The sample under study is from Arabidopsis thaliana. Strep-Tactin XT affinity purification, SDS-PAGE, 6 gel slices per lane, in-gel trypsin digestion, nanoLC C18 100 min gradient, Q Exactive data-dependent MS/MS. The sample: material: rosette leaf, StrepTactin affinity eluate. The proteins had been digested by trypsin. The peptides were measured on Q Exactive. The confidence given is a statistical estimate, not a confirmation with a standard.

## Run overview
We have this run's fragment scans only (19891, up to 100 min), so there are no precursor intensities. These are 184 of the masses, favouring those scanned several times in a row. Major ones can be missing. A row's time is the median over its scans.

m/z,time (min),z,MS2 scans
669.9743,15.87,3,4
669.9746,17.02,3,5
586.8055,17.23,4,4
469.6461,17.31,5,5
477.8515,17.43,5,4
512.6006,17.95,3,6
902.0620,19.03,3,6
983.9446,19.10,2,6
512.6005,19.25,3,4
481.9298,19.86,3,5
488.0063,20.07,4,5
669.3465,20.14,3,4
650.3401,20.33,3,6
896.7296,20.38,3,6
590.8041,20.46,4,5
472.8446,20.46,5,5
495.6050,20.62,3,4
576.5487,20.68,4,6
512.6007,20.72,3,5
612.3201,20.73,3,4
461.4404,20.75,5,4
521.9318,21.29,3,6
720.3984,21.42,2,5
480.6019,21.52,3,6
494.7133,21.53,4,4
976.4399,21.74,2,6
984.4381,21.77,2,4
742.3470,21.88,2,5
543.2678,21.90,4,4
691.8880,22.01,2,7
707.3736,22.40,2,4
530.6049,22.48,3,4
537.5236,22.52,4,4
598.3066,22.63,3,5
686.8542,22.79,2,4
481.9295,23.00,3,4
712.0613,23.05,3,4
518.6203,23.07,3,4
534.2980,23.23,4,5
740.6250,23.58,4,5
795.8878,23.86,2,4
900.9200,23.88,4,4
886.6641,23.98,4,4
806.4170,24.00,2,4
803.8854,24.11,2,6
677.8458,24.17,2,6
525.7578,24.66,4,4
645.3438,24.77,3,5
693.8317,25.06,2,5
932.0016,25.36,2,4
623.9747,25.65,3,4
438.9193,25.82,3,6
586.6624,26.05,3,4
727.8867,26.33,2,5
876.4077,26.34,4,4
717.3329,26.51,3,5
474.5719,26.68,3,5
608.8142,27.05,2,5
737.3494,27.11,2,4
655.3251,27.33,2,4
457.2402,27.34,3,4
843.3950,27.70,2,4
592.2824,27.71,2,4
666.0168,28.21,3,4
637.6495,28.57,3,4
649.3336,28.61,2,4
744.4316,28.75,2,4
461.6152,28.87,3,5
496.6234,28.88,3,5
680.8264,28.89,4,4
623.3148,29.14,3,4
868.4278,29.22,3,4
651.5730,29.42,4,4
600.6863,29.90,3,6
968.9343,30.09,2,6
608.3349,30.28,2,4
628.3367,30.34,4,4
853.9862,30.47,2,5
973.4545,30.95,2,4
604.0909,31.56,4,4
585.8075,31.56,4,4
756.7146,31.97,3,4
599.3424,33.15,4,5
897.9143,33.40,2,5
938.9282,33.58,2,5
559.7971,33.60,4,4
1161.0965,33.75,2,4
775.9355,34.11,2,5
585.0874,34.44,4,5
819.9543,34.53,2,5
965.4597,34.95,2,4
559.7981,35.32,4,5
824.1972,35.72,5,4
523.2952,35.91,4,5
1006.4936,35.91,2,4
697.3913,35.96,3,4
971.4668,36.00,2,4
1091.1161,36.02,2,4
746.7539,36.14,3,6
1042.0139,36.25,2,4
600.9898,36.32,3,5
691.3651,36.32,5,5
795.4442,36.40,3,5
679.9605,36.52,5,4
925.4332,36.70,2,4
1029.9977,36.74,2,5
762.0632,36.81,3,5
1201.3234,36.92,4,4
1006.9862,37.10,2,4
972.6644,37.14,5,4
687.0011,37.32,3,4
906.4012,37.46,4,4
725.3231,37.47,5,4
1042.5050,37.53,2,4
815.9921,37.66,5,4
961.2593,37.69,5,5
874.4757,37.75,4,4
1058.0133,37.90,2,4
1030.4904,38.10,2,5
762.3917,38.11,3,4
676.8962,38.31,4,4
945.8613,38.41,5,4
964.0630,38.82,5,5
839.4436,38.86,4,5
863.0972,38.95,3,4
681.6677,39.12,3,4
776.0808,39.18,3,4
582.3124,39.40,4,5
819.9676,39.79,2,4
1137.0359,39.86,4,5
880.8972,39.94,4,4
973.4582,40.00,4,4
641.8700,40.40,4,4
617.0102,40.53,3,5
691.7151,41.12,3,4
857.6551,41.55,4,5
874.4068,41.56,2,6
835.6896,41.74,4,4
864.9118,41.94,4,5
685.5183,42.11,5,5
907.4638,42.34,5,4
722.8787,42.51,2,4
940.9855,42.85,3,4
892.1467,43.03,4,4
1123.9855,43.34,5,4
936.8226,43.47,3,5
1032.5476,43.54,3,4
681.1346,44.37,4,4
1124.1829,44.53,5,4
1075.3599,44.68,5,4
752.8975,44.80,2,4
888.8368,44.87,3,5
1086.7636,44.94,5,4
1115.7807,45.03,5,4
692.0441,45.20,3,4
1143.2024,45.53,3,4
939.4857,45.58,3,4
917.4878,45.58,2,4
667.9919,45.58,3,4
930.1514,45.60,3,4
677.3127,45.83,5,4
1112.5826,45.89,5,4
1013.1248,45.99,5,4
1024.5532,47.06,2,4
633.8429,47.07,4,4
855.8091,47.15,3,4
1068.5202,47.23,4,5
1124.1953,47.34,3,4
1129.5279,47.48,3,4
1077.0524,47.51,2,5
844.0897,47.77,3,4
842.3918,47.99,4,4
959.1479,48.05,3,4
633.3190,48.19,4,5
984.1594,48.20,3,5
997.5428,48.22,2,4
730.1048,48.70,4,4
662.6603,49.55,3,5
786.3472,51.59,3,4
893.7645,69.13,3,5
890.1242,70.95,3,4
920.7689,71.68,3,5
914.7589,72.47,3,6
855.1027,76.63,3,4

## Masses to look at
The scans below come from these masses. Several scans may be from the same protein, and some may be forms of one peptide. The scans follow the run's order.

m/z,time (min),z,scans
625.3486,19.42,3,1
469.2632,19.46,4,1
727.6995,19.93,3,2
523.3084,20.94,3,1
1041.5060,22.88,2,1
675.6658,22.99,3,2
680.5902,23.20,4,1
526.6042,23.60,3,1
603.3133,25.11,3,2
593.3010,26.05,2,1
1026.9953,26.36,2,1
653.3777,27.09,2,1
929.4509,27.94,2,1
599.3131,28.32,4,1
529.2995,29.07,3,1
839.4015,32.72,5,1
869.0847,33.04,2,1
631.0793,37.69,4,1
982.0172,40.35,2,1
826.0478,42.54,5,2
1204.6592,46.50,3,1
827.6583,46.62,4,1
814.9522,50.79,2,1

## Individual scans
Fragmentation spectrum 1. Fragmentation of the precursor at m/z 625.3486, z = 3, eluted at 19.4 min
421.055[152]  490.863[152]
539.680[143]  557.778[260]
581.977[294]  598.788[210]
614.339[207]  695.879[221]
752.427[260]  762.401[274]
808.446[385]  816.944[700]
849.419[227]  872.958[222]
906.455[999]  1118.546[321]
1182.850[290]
What each peak is:
ion	m/z
y7	762.40
y8	849.42
y9	906.46
y13(2+)	695.88
y14(2+)	752.43
y15(2+)	816.94
First choice: LQELKDKIGSGSTQEIK [0.90]

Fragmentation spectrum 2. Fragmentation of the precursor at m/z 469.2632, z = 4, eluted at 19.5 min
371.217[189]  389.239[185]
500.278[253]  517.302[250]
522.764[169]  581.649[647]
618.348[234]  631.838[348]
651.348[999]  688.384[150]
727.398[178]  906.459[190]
What each peak is:
ion	m/z
y3	389.24
y4	517.30
y5	618.35
y9	906.46
y12(2+)	631.84
b6	727.40
y4-NH3	500.28
First choice: LQELKDKIGSGSTQEIK [0.90]

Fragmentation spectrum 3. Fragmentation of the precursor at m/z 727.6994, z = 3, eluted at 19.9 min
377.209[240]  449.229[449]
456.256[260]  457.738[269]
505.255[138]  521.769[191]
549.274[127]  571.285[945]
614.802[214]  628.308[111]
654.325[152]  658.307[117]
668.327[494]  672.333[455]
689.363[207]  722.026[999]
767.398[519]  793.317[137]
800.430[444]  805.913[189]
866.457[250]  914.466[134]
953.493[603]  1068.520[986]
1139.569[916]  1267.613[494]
What each peak is:
ion	m/z
y3	377.21
y4	505.26
y5	668.33
y6	767.40
y7	866.46
y8	953.49
y9	1068.52
y10	1139.57
y11	1267.61
y14(2+)	805.91
b4	456.26
b5	571.29
b6	672.33
b7	800.43
b8	914.47
b8(2+)	457.74
b9(2+)	521.77
b11(2+)	614.80
b12(2+)	658.31
b6-H2O	654.33
b8-NH3(2+)	449.23
prec-NH3(3+)	722.03
First choice: RDAIDTKNQADSVVYQTEK [0.99]

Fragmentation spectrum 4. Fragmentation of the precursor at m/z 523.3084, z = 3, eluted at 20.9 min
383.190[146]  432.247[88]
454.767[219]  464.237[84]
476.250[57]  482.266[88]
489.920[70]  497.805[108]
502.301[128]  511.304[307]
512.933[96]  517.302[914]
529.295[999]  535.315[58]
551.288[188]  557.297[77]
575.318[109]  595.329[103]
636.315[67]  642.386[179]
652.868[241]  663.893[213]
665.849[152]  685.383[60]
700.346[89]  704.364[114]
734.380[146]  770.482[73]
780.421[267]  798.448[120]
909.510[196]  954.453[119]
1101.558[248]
What each peak is:
ion	m/z
y4	432.25
y5	529.30
y6	642.39
y7	770.48
y10(2+)	535.32
y12(2+)	663.89
b7	798.45
b4-NH3	482.27
b7-H2O	780.42
b8-NH3	909.51
b8-H2O(2+)	454.77
b9-H2O(2+)	511.30
b12-H2O(2+)	652.87
prec-H2O(3+)	517.30
First choice: QLKELGEKIPGEVK [0.90]

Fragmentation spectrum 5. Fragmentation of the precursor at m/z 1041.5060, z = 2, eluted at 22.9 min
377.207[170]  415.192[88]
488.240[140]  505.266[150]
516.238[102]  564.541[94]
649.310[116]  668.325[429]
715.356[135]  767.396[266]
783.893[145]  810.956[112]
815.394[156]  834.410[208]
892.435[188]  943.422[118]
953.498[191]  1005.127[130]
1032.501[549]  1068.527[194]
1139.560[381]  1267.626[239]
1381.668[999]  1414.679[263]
Against scan 3, the neutral mass is about 99.08 Da lighter. The peaks in common include scan 3's y3, y4, y5, y6, y8, y9, y10 and y11. Shifted by that mass: that scan's b8 to 815.39 (b7 here).
What each peak is:
ion	m/z
y3	377.21
y4	505.27
y5	668.33
y6	767.40
y8	953.50
y9	1068.53
y10	1139.56
y11	1267.63
y12	1381.67
y13(2+)	783.89
y14(2+)	834.41
b5	516.24
b7	815.39
b13	1414.68
y4-NH3	488.24
b12-H2O(2+)	649.31
prec-H2O(2+)	1032.50
First choice: DAIDTK(+57.02)NQADSVVYQTEK [0.75]; alternatively another sequence or form [0.25]

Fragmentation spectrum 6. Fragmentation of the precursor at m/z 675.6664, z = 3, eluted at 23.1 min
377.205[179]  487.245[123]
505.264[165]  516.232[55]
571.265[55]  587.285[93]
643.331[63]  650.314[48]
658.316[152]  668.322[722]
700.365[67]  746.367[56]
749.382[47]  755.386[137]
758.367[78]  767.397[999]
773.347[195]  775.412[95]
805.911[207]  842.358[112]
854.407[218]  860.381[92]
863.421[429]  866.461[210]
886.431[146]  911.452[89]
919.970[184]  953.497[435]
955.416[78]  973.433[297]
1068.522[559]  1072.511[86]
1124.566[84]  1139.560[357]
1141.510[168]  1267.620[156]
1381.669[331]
Compared with scan 3, the neutral mass is about 156.10 Da lighter. The peaks in common include scan 3's y5, y6, y7, y8, y9, y10, y11 and y14(2+). Moved by the same mass: scan 3's b6 to 516.23 (b5 here), b8 to 758.37 (b7 here).
What each peak is:
ion	m/z
y3	377.21
y4	505.26
y5	668.32
y6	767.40
y7	866.46
y8	953.50
y9	1068.52
y10	1139.56
y11	1267.62
y12	1381.67
y13(2+)	755.39
y14(2+)	805.91
y15(2+)	863.42
y16(2+)	919.97
b5	516.23
b7	758.37
b8	886.43
b10	1072.51
y4-H2O	487.25
y5-H2O	650.31
y6-H2O	749.38
y13-H2O(2+)	746.37
y15-H2O(2+)	854.41
y16-NH3(2+)	911.45
b11-H2O	1141.51
b11-H2O(2+)	571.27
First choice: DAIDTKNQADSVVYQTEK [0.99]

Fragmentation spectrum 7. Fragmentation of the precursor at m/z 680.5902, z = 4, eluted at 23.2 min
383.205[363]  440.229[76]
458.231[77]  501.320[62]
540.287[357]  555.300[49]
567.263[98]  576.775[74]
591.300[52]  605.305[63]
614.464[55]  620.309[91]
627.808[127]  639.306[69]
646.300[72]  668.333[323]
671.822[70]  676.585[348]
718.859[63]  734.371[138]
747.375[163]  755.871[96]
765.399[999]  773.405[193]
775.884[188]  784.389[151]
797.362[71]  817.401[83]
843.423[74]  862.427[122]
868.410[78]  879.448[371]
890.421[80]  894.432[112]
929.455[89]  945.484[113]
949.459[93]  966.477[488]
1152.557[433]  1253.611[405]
What each peak is:
ion	m/z
y4	540.29
y6	765.40
y6(2+)	383.21
y7	879.45
y7(2+)	440.23
y8	966.48
y9	1152.56
y9(2+)	576.78
y10	1253.61
y13(2+)	755.87
y16(2+)	929.46
y19(3+)	734.37
b6	620.31
b11(2+)	605.31
b15(2+)	784.39
y6-H2O	747.38
y7-NH3	862.43
y8-NH3	949.46
y12-NH3(2+)	718.86
b9-H2O(2+)	458.23
b13-H2O(2+)	668.33
b15-NH3(2+)	775.88
b16-H2O(2+)	868.41
First choice: KGVSM(+15.99)TNKAEFGSITWSNPQHEVR [0.90]

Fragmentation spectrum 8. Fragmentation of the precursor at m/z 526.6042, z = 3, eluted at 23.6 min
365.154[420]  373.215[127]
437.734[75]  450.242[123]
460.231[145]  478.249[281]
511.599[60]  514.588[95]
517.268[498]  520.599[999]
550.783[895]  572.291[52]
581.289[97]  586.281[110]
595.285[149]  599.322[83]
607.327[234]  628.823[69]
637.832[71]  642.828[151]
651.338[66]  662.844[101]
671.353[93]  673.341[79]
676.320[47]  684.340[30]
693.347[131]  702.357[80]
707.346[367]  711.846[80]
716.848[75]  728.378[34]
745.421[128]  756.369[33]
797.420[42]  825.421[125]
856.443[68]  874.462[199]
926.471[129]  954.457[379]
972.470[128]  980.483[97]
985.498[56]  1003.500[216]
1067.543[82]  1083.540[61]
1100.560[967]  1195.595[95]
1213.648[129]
What each peak is:
ion	m/z
y6	745.42
y6(2+)	373.22
y7	874.46
y7(2+)	437.73
y8	1003.50
y9	1100.56
y9(2+)	550.78
y10	1213.65
y10(2+)	607.33
y11(2+)	671.35
b3	365.15
b4	478.25
b10(2+)	595.29
y7-H2O	856.44
y8-H2O	985.50
y9-NH3	1083.54
y11-NH3(2+)	662.84
b4-H2O	460.23
b10-H2O(2+)	586.28
b11-H2O(2+)	642.83
b12-H2O(2+)	707.35
prec-H2O(3+)	520.60
First choice: (+27.99)-HAQLPEEARELEK [0.90]

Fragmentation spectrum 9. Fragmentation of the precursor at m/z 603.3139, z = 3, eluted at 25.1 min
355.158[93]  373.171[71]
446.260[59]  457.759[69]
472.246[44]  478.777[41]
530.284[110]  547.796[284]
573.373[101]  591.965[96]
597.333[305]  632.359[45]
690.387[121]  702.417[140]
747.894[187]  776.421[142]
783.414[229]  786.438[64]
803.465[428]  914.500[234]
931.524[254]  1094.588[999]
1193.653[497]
What each peak is:
ion	m/z
y4	573.37
y5	702.42
y6	803.47
y7	931.52
y8	1094.59
y8(2+)	547.80
y9	1193.65
y9(2+)	597.33
y11(2+)	690.39
y12(2+)	747.89
y13(2+)	783.41
y6-NH3	786.44
y7-NH3	914.50
internal ADSV	373.17
First choice: NQADSVVYQTEK(+57.02)QLK [0.65]; alternatively NQADSVVYQTEKQLK(+57.02) [0.05]; alternatively another sequence or form [0.30]
The site of the modification is ambiguous.

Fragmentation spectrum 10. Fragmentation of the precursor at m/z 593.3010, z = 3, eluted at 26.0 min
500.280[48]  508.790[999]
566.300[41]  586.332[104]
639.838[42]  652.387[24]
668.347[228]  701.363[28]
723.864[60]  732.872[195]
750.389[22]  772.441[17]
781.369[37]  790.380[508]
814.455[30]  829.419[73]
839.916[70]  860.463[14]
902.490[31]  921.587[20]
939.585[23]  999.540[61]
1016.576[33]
What each peak is:
ion	m/z
y9	1016.58
y9(2+)	508.79
y10(2+)	566.30
y11(2+)	639.84
y12(2+)	668.35
y13(2+)	732.87
y14(2+)	790.38
y15(2+)	839.92
y6-NH3	652.39
y8-NH3	902.49
y9-NH3	999.54
y9-NH3(2+)	500.28
y13-H2O(2+)	723.86
y14-H2O(2+)	781.37
First choice: VVDEGFDPSYGARPLR [0.90]

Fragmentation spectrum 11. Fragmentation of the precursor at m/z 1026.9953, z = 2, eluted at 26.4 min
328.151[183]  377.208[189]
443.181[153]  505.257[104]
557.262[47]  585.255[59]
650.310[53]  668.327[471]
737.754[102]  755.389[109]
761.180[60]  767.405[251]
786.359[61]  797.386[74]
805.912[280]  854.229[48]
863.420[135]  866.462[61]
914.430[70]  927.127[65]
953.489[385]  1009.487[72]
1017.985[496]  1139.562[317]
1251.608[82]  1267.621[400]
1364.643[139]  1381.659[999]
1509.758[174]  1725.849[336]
Relative to scan 6, the neutral mass is about 28.00 Da heavier. The peaks in common include scan 6's y7, y8, y10, y11, y12, y13(2+), y14(2+) and y15(2+). Shifted by that mass: scan 6's b7 to 786.36, b8 to 914.43.
What each peak is:
ion	m/z
y3	377.21
y4	505.26
y5	668.33
y6	767.41
y7	866.46
y8	953.49
y10	1139.56
y11	1267.62
y12	1381.66
y13	1509.76
y13(2+)	755.39
y14(2+)	805.91
y15	1725.85
y15(2+)	863.42
b3	328.15
b4	443.18
b7	786.36
b8	914.43
y5-H2O	650.31
y12-NH3	1364.64
y14-NH3(2+)	797.39
b11-H2O(2+)	585.26
prec-H2O(2+)	1017.99
First choice: (+27.99)-DAIDTKNQADSVVYQTEK [0.90]

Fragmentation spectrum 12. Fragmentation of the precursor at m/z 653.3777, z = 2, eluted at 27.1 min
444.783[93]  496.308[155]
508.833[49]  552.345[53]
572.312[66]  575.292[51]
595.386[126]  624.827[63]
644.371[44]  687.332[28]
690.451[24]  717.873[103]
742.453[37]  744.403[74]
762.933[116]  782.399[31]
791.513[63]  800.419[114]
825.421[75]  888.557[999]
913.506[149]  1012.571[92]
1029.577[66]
What each peak is:
ion	m/z
y6	690.45
y7	791.51
y8	888.56
y8(2+)	444.78
y9(2+)	508.83
y10(2+)	552.35
b7	687.33
b8	800.42
b9	913.51
b10	1012.57
b8-H2O	782.40
prec-H2O(2+)	644.37
internal PTALLV	595.39
First choice: SDSKPTALLVFK [0.99]

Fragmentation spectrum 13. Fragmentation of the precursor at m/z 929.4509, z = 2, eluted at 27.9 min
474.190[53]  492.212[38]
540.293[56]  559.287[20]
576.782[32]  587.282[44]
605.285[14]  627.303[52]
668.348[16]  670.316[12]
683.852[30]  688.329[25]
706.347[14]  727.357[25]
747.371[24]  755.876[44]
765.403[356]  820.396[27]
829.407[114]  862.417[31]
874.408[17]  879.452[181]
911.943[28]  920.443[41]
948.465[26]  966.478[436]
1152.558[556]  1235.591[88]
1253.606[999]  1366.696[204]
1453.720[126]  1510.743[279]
Compared with scan 7, the neutral mass is about 861.44 Da lighter. The peaks in common include that scan's y4, y6, y7, y8, y9, y9(2+), y10 and y13(2+).
What each peak is:
ion	m/z
y4	540.29
y5	668.35
y6	765.40
y7	879.45
y8	966.48
y9	1152.56
y9(2+)	576.78
y10	1253.61
y10(2+)	627.30
y11	1366.70
y11(2+)	683.85
y12	1453.72
y12(2+)	727.36
y13	1510.74
y13(2+)	755.88
y14(2+)	829.41
b5	492.21
b6	605.29
b7	706.35
y7-NH3	862.42
y8-H2O	948.47
y10-H2O	1235.59
y13-NH3(2+)	747.37
y14-H2O(2+)	820.40
b5-H2O	474.19
b6-H2O	587.28
b7-H2O	688.33
b8-H2O	874.41
prec-H2O(2+)	920.44
First choice: AEFGSITWSNPQHEVR [0.99]

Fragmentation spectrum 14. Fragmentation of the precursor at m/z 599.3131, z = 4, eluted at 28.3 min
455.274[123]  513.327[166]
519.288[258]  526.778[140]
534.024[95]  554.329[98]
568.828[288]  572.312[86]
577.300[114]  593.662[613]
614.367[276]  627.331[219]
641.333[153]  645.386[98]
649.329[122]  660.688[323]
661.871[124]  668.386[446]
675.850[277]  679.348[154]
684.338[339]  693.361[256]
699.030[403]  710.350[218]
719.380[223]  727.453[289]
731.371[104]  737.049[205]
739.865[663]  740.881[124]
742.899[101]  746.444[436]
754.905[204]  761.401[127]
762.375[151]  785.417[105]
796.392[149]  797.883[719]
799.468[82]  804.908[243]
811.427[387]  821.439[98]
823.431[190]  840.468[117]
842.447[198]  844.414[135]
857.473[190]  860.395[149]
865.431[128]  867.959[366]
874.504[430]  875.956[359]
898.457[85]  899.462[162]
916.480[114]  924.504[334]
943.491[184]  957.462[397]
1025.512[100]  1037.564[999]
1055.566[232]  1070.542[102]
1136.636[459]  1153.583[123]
Compared with scan 6, this peptide measures about 369.25 Da heavier. Moved by the same mass: scan 6's y3 to 746.44 (y6 here), y4 to 874.50 (y7 here), y5 to 1037.56 (y8 here), y6 to 1136.64 (y9 here).
What each peak is:
ion	m/z
y6	746.44
y7	874.50
y8	1037.56
y8(2+)	519.29
y9	1136.64
y9(2+)	568.83
y11(2+)	661.87
y12(2+)	719.38
y13(2+)	754.91
y15(2+)	875.96
y17(3+)	660.69
y18(3+)	699.03
b9	957.46
y7-NH3	857.47
First choice: DAIDTKNQADSVVYQTEKQLK [0.99]

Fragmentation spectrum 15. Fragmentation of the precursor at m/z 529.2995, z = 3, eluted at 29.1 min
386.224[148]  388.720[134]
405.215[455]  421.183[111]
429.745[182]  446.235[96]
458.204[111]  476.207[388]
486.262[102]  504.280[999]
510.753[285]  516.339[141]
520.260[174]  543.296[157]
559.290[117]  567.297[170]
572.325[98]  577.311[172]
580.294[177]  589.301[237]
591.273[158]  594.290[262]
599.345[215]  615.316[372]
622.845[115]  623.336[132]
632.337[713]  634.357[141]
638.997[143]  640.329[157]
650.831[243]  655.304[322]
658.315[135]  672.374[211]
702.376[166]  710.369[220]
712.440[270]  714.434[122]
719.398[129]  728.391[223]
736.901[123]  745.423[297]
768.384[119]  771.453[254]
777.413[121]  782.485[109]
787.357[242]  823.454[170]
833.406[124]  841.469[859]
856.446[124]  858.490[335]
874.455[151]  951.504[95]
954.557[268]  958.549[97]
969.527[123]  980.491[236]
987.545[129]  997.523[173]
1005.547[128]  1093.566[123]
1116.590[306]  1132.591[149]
What each peak is:
ion	m/z
y3	405.22
y4	504.28
y5	632.34
y6	745.42
y7	874.46
y8	987.55
y9	1116.59
y10(2+)	622.85
y11(2+)	672.37
y12(2+)	736.90
b5	599.35
b7	841.47
b8	954.56
y4-H2O	486.26
y5-NH3	615.32
y6-NH3	728.39
y7-H2O	856.45
y8-H2O	969.53
b7-H2O	823.45
First choice: LEVKEIELQVTER [0.99]

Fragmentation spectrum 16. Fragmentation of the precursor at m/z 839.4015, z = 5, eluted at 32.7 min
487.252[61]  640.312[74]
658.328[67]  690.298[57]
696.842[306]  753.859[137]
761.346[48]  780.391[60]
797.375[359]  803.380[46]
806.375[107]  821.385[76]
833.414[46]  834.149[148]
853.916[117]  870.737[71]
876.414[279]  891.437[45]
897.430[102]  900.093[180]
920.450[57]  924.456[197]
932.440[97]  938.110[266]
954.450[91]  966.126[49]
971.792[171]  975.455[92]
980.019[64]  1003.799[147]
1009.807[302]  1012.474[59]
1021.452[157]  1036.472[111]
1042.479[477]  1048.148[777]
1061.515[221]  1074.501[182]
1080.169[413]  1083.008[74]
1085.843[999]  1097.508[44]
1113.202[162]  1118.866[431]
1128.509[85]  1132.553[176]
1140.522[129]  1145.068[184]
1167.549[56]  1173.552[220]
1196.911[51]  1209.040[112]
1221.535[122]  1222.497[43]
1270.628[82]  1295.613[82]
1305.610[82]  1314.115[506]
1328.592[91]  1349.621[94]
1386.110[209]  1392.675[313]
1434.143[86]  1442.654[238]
What each peak is:
ion	m/z
y4	487.25
y9	924.46
y10	1061.52
y11	1132.55
y12	1295.61
y13	1392.68
y13(2+)	696.84
y14(2+)	753.86
y15(2+)	797.38
y16(2+)	853.92
y17(2+)	897.43
y18(2+)	954.45
y21(2+)	1083.01
y22(2+)	1140.52
y23(2+)	1209.04
y23(3+)	806.38
y25(2+)	1314.12
y25(3+)	876.41
y26(3+)	900.09
y27(3+)	938.11
y28(3+)	971.79
y29(3+)	1009.81
y30(3+)	1048.15
y31(3+)	1085.84
y32(3+)	1118.87
y34(3+)	1196.91
y21-NH3(2+)	1074.50
y25-NH3(2+)	1305.61
b7-H2O	658.33
b8-H2O	821.39
b9-H2O	920.45
First choice: SALMTTAYVLDNTNAPLHDAADNSLSNPYAHGSGHVDPQK [0.99]

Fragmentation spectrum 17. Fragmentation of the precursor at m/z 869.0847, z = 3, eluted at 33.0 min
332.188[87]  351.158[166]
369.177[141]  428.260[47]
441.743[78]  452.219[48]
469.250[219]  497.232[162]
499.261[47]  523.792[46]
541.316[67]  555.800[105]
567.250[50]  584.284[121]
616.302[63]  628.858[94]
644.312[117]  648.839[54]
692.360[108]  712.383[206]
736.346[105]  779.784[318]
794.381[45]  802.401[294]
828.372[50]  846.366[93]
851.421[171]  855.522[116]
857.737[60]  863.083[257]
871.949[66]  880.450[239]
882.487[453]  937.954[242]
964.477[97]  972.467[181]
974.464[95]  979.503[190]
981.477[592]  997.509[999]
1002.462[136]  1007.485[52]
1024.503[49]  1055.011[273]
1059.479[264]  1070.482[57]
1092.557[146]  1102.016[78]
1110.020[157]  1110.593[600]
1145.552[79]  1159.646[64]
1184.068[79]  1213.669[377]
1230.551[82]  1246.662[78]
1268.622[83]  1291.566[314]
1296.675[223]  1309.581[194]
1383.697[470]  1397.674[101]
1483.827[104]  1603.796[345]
What each peak is:
ion	m/z
y3	332.19
y4	469.25
y5	584.28
y6	712.38
y8	882.49
y8(2+)	441.74
y9	997.51
y9(2+)	499.26
y10	1110.59
y10(2+)	555.80
y11	1296.68
y11(2+)	648.84
y12	1383.70
y12(2+)	692.36
y14	1603.80
y14(2+)	802.40
y16(2+)	880.45
y17(2+)	937.95
y18(2+)	981.48
y19(2+)	1055.01
b3	369.18
b4	497.23
b5	644.31
b7	846.37
b9	1002.46
b10	1059.48
b12	1309.58
y4-NH3	452.22
y5-NH3	567.25
y9-H2O	979.50
y18-H2O(2+)	972.47
y20-H2O(2+)	1110.02
b12-H2O	1291.57
a9	974.46
prec-H2O(3+)	863.08
First choice: (-17.03)-QKEQFSDGVGYSWIDGLKDHANK [0.99]

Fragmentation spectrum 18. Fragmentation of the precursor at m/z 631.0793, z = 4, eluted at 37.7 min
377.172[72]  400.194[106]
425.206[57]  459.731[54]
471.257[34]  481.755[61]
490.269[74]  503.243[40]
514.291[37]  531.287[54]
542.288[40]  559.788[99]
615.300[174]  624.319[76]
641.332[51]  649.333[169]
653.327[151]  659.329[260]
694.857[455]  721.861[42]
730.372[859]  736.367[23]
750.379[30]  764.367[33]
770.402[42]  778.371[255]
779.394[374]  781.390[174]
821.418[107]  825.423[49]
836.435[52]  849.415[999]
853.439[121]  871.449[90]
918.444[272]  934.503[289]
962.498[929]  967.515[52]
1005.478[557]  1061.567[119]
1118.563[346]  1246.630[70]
What each peak is:
ion	m/z
y3	377.17
y4	490.27
y5	653.33
y6	781.39
y7	918.44
y7(2+)	459.73
y8	1005.48
y8(2+)	503.24
y9	1118.56
y9(2+)	559.79
y10	1246.63
y11(2+)	659.33
y12(2+)	694.86
y13(2+)	730.37
y15(2+)	836.44
b5	649.33
b6	778.37
b7	849.42
b7(2+)	425.21
b8	962.50
b8(2+)	481.76
b9	1061.57
b9(2+)	531.29
b17(2+)	934.50
y6-NH3	764.37
y10-NH3(2+)	615.30
y13-NH3(2+)	721.86
a6	750.38
a7	821.42
First choice: LRYTDEALVAAAQLSHQYISDR isolated at M+1 [0.99]

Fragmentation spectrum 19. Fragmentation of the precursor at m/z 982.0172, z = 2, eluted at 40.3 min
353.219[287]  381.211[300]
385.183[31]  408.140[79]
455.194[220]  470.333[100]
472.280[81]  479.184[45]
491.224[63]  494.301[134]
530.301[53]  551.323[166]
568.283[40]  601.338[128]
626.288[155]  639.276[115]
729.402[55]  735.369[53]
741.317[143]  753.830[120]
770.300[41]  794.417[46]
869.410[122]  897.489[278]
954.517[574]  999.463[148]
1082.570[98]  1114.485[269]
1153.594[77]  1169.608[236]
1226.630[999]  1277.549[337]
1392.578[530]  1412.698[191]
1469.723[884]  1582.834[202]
What each peak is:
ion	m/z
y4	530.30
y5	601.34
y6	729.40
y8	897.49
y9	954.52
y10	1082.57
y11	1169.61
y12	1226.63
y13	1412.70
y14	1469.72
y14(2+)	735.37
y15	1582.83
b4	381.21
b5	494.30
b6	551.32
b8	794.42
a4	353.22
First choice: (-17.03)-QIGVIGWGSQGPAQAQNLR [0.99]

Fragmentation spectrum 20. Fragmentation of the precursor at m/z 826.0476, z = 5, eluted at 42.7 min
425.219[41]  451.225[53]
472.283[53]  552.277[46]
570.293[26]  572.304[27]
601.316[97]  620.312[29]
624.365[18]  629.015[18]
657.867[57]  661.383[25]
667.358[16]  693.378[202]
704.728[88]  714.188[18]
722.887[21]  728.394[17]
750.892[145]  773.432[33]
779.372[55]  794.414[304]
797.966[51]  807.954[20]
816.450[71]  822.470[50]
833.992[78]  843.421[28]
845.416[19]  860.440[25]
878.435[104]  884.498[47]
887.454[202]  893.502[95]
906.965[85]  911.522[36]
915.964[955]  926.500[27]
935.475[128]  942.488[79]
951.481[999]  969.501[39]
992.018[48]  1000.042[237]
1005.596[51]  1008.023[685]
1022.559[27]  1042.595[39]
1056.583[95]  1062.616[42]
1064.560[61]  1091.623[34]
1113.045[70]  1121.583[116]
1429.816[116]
What each peak is:
ion	m/z
y5	661.38
y11(2+)	601.32
y12(2+)	657.87
y13(2+)	693.38
y14(2+)	750.89
y15(2+)	794.41
y16(2+)	887.45
y17(2+)	915.96
y18(2+)	951.48
y19(2+)	1008.02
y20(2+)	1064.56
y21(2+)	1121.58
b6	570.29
b10	1022.56
b12(2+)	624.37
b16(2+)	816.45
b18(2+)	893.50
b20(2+)	1000.04
b21(2+)	1056.58
y16-H2O(2+)	878.44
y17-H2O(2+)	906.97
y18-H2O(2+)	942.49
b5-H2O	451.23
b6-H2O	552.28
b8-NH3	779.37
b14-NH3(2+)	722.89
b16-NH3(2+)	807.95
b18-H2O(2+)	884.50
First choice: GPNTVTPEILKPDVIGPGVNILAGWSDAIGPTGLDKDSRR [0.90]

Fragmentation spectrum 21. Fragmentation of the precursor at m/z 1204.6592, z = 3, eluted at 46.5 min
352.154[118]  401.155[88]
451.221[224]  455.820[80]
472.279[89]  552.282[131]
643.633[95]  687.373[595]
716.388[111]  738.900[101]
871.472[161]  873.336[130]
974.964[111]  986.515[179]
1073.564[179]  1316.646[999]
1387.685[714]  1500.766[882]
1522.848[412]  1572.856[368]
What each peak is:
ion	m/z
y7	687.37
y10	986.52
y13	1316.65
y14	1387.69
y15	1500.77
b6-H2O	552.28
First choice: GPNTVTPEILKPDVIGPGVNILAGWSDAIGPTGLDK [0.60]; alternatively another sequence or form [0.40]

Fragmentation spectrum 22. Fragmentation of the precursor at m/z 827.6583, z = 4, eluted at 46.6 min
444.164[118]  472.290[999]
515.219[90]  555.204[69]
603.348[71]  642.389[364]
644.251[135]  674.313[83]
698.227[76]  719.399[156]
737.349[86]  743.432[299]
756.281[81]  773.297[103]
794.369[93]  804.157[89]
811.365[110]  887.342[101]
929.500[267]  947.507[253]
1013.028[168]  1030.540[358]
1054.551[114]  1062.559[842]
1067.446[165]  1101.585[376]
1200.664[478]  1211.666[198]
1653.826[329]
What each peak is:
ion	m/z
y6	642.39
y7	743.43
y8	929.50
y9	1030.54
y10	1101.59
y11	1200.66
y17(2+)	947.51
y19(2+)	1062.56
b4	444.16
b5	515.22
b6	644.25
b7	773.30
b9	887.34
b7-NH3	756.28
b11-H2O	1067.45
First choice: AENEAEEGGPTVTESDIQHIVATWTGIPVEK [0.90]

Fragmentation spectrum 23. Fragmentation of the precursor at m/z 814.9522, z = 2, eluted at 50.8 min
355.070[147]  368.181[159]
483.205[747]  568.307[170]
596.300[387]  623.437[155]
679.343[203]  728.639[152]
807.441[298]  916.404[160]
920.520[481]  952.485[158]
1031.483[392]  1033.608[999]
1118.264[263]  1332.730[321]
What each peak is: none
First choice: unassigned

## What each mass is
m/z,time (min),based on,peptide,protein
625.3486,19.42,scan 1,LQELKDKIGSGSTQEIK,HSP70-6
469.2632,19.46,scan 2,LQELKDKIGSGSTQEIK,HSP70-6
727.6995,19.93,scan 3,RDAIDTKNQADSVVYQTEK,HSP70-6 (or a close relative)
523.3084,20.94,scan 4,QLKELGEKIPGEVK,HSP70-6
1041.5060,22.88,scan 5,DAIDTK(+57.02)NQADSVVYQTEK (uncertain),"HSP70-6 (or a close relative), if the peptide is right"
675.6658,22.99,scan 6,DAIDTKNQADSVVYQTEK,HSP70-6 (or a close relative)
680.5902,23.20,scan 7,KGVSM(+15.99)TNKAEFGSITWSNPQHEVR,SBT1.8
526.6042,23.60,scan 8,(+27.99)-HAQLPEEARELEK,CLPC2
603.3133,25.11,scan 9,NQADSVVYQTEK(+57.02)QLK (uncertain),"HSP70-6 (or a close relative), if the peptide is right"
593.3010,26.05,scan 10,VVDEGFDPSYGARPLR,CLPC2
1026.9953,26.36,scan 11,(+27.99)-DAIDTKNQADSVVYQTEK,HSP70-6 (or a close relative)
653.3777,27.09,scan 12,SDSKPTALLVFK,SBT1.8
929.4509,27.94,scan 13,AEFGSITWSNPQHEVR,SBT1.8
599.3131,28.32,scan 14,DAIDTKNQADSVVYQTEKQLK,HSP70-6 (or a close relative)
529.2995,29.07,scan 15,LEVKEIELQVTER,CLPC2
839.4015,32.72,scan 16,SALMTTAYVLDNTNAPLHDAADNSLSNPYAHGSGHVDPQK,SBT1.8
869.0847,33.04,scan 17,(-17.03)-QKEQFSDGVGYSWIDGLKDHANK,ASN2 (or a close relative)
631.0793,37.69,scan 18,LRYTDEALVAAAQLSHQYISDR isolated at M+1,CLPC2
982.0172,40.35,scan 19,(-17.03)-QIGVIGWGSQGPAQAQNLR,At3g58610
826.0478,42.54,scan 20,GPNTVTPEILKPDVIGPGVNILAGWSDAIGPTGLDKDSRR,SBT1.8
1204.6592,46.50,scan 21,GPNTVTPEILKPDVIGPGVNILAGWSDAIGPTGLDK (uncertain),"SBT1.8, if the peptide is right"
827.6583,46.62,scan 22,AENEAEEGGPTVTESDIQHIVATWTGIPVEK,CLPC2
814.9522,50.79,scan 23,unlabelled,-

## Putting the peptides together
- Scans 1, 2, 3, 4, 6, 11 and 14: 5 peptides of Heat shock 70 kDa protein 6, chloroplastic (HSP70-6, Q9STW6). These scans cover residues 601-633 and 640-656 of its 718 residues. 3 of the peptides could also come from a close relative. Scans 5 and 9 may belong here too.
- Scans 7, 12, 13, 16 and 20: 5 peptides of Subtilisin-like protease SBT1.8 (SBT1.8, Q9ZUF6). These scans cover residues 457-468, 487-526, 563-602 and 721-744 of its 754 residues. Scan 21 may belong here too.
- Scans 8, 10, 15, 18 and 22: 5 peptides of Chaperone protein ClpC2, chloroplastic (CLPC2, Q9SXJ7). These scans cover residues 479-500, 521-533, 581-611, 858-870 and 875-890 of its 952 residues.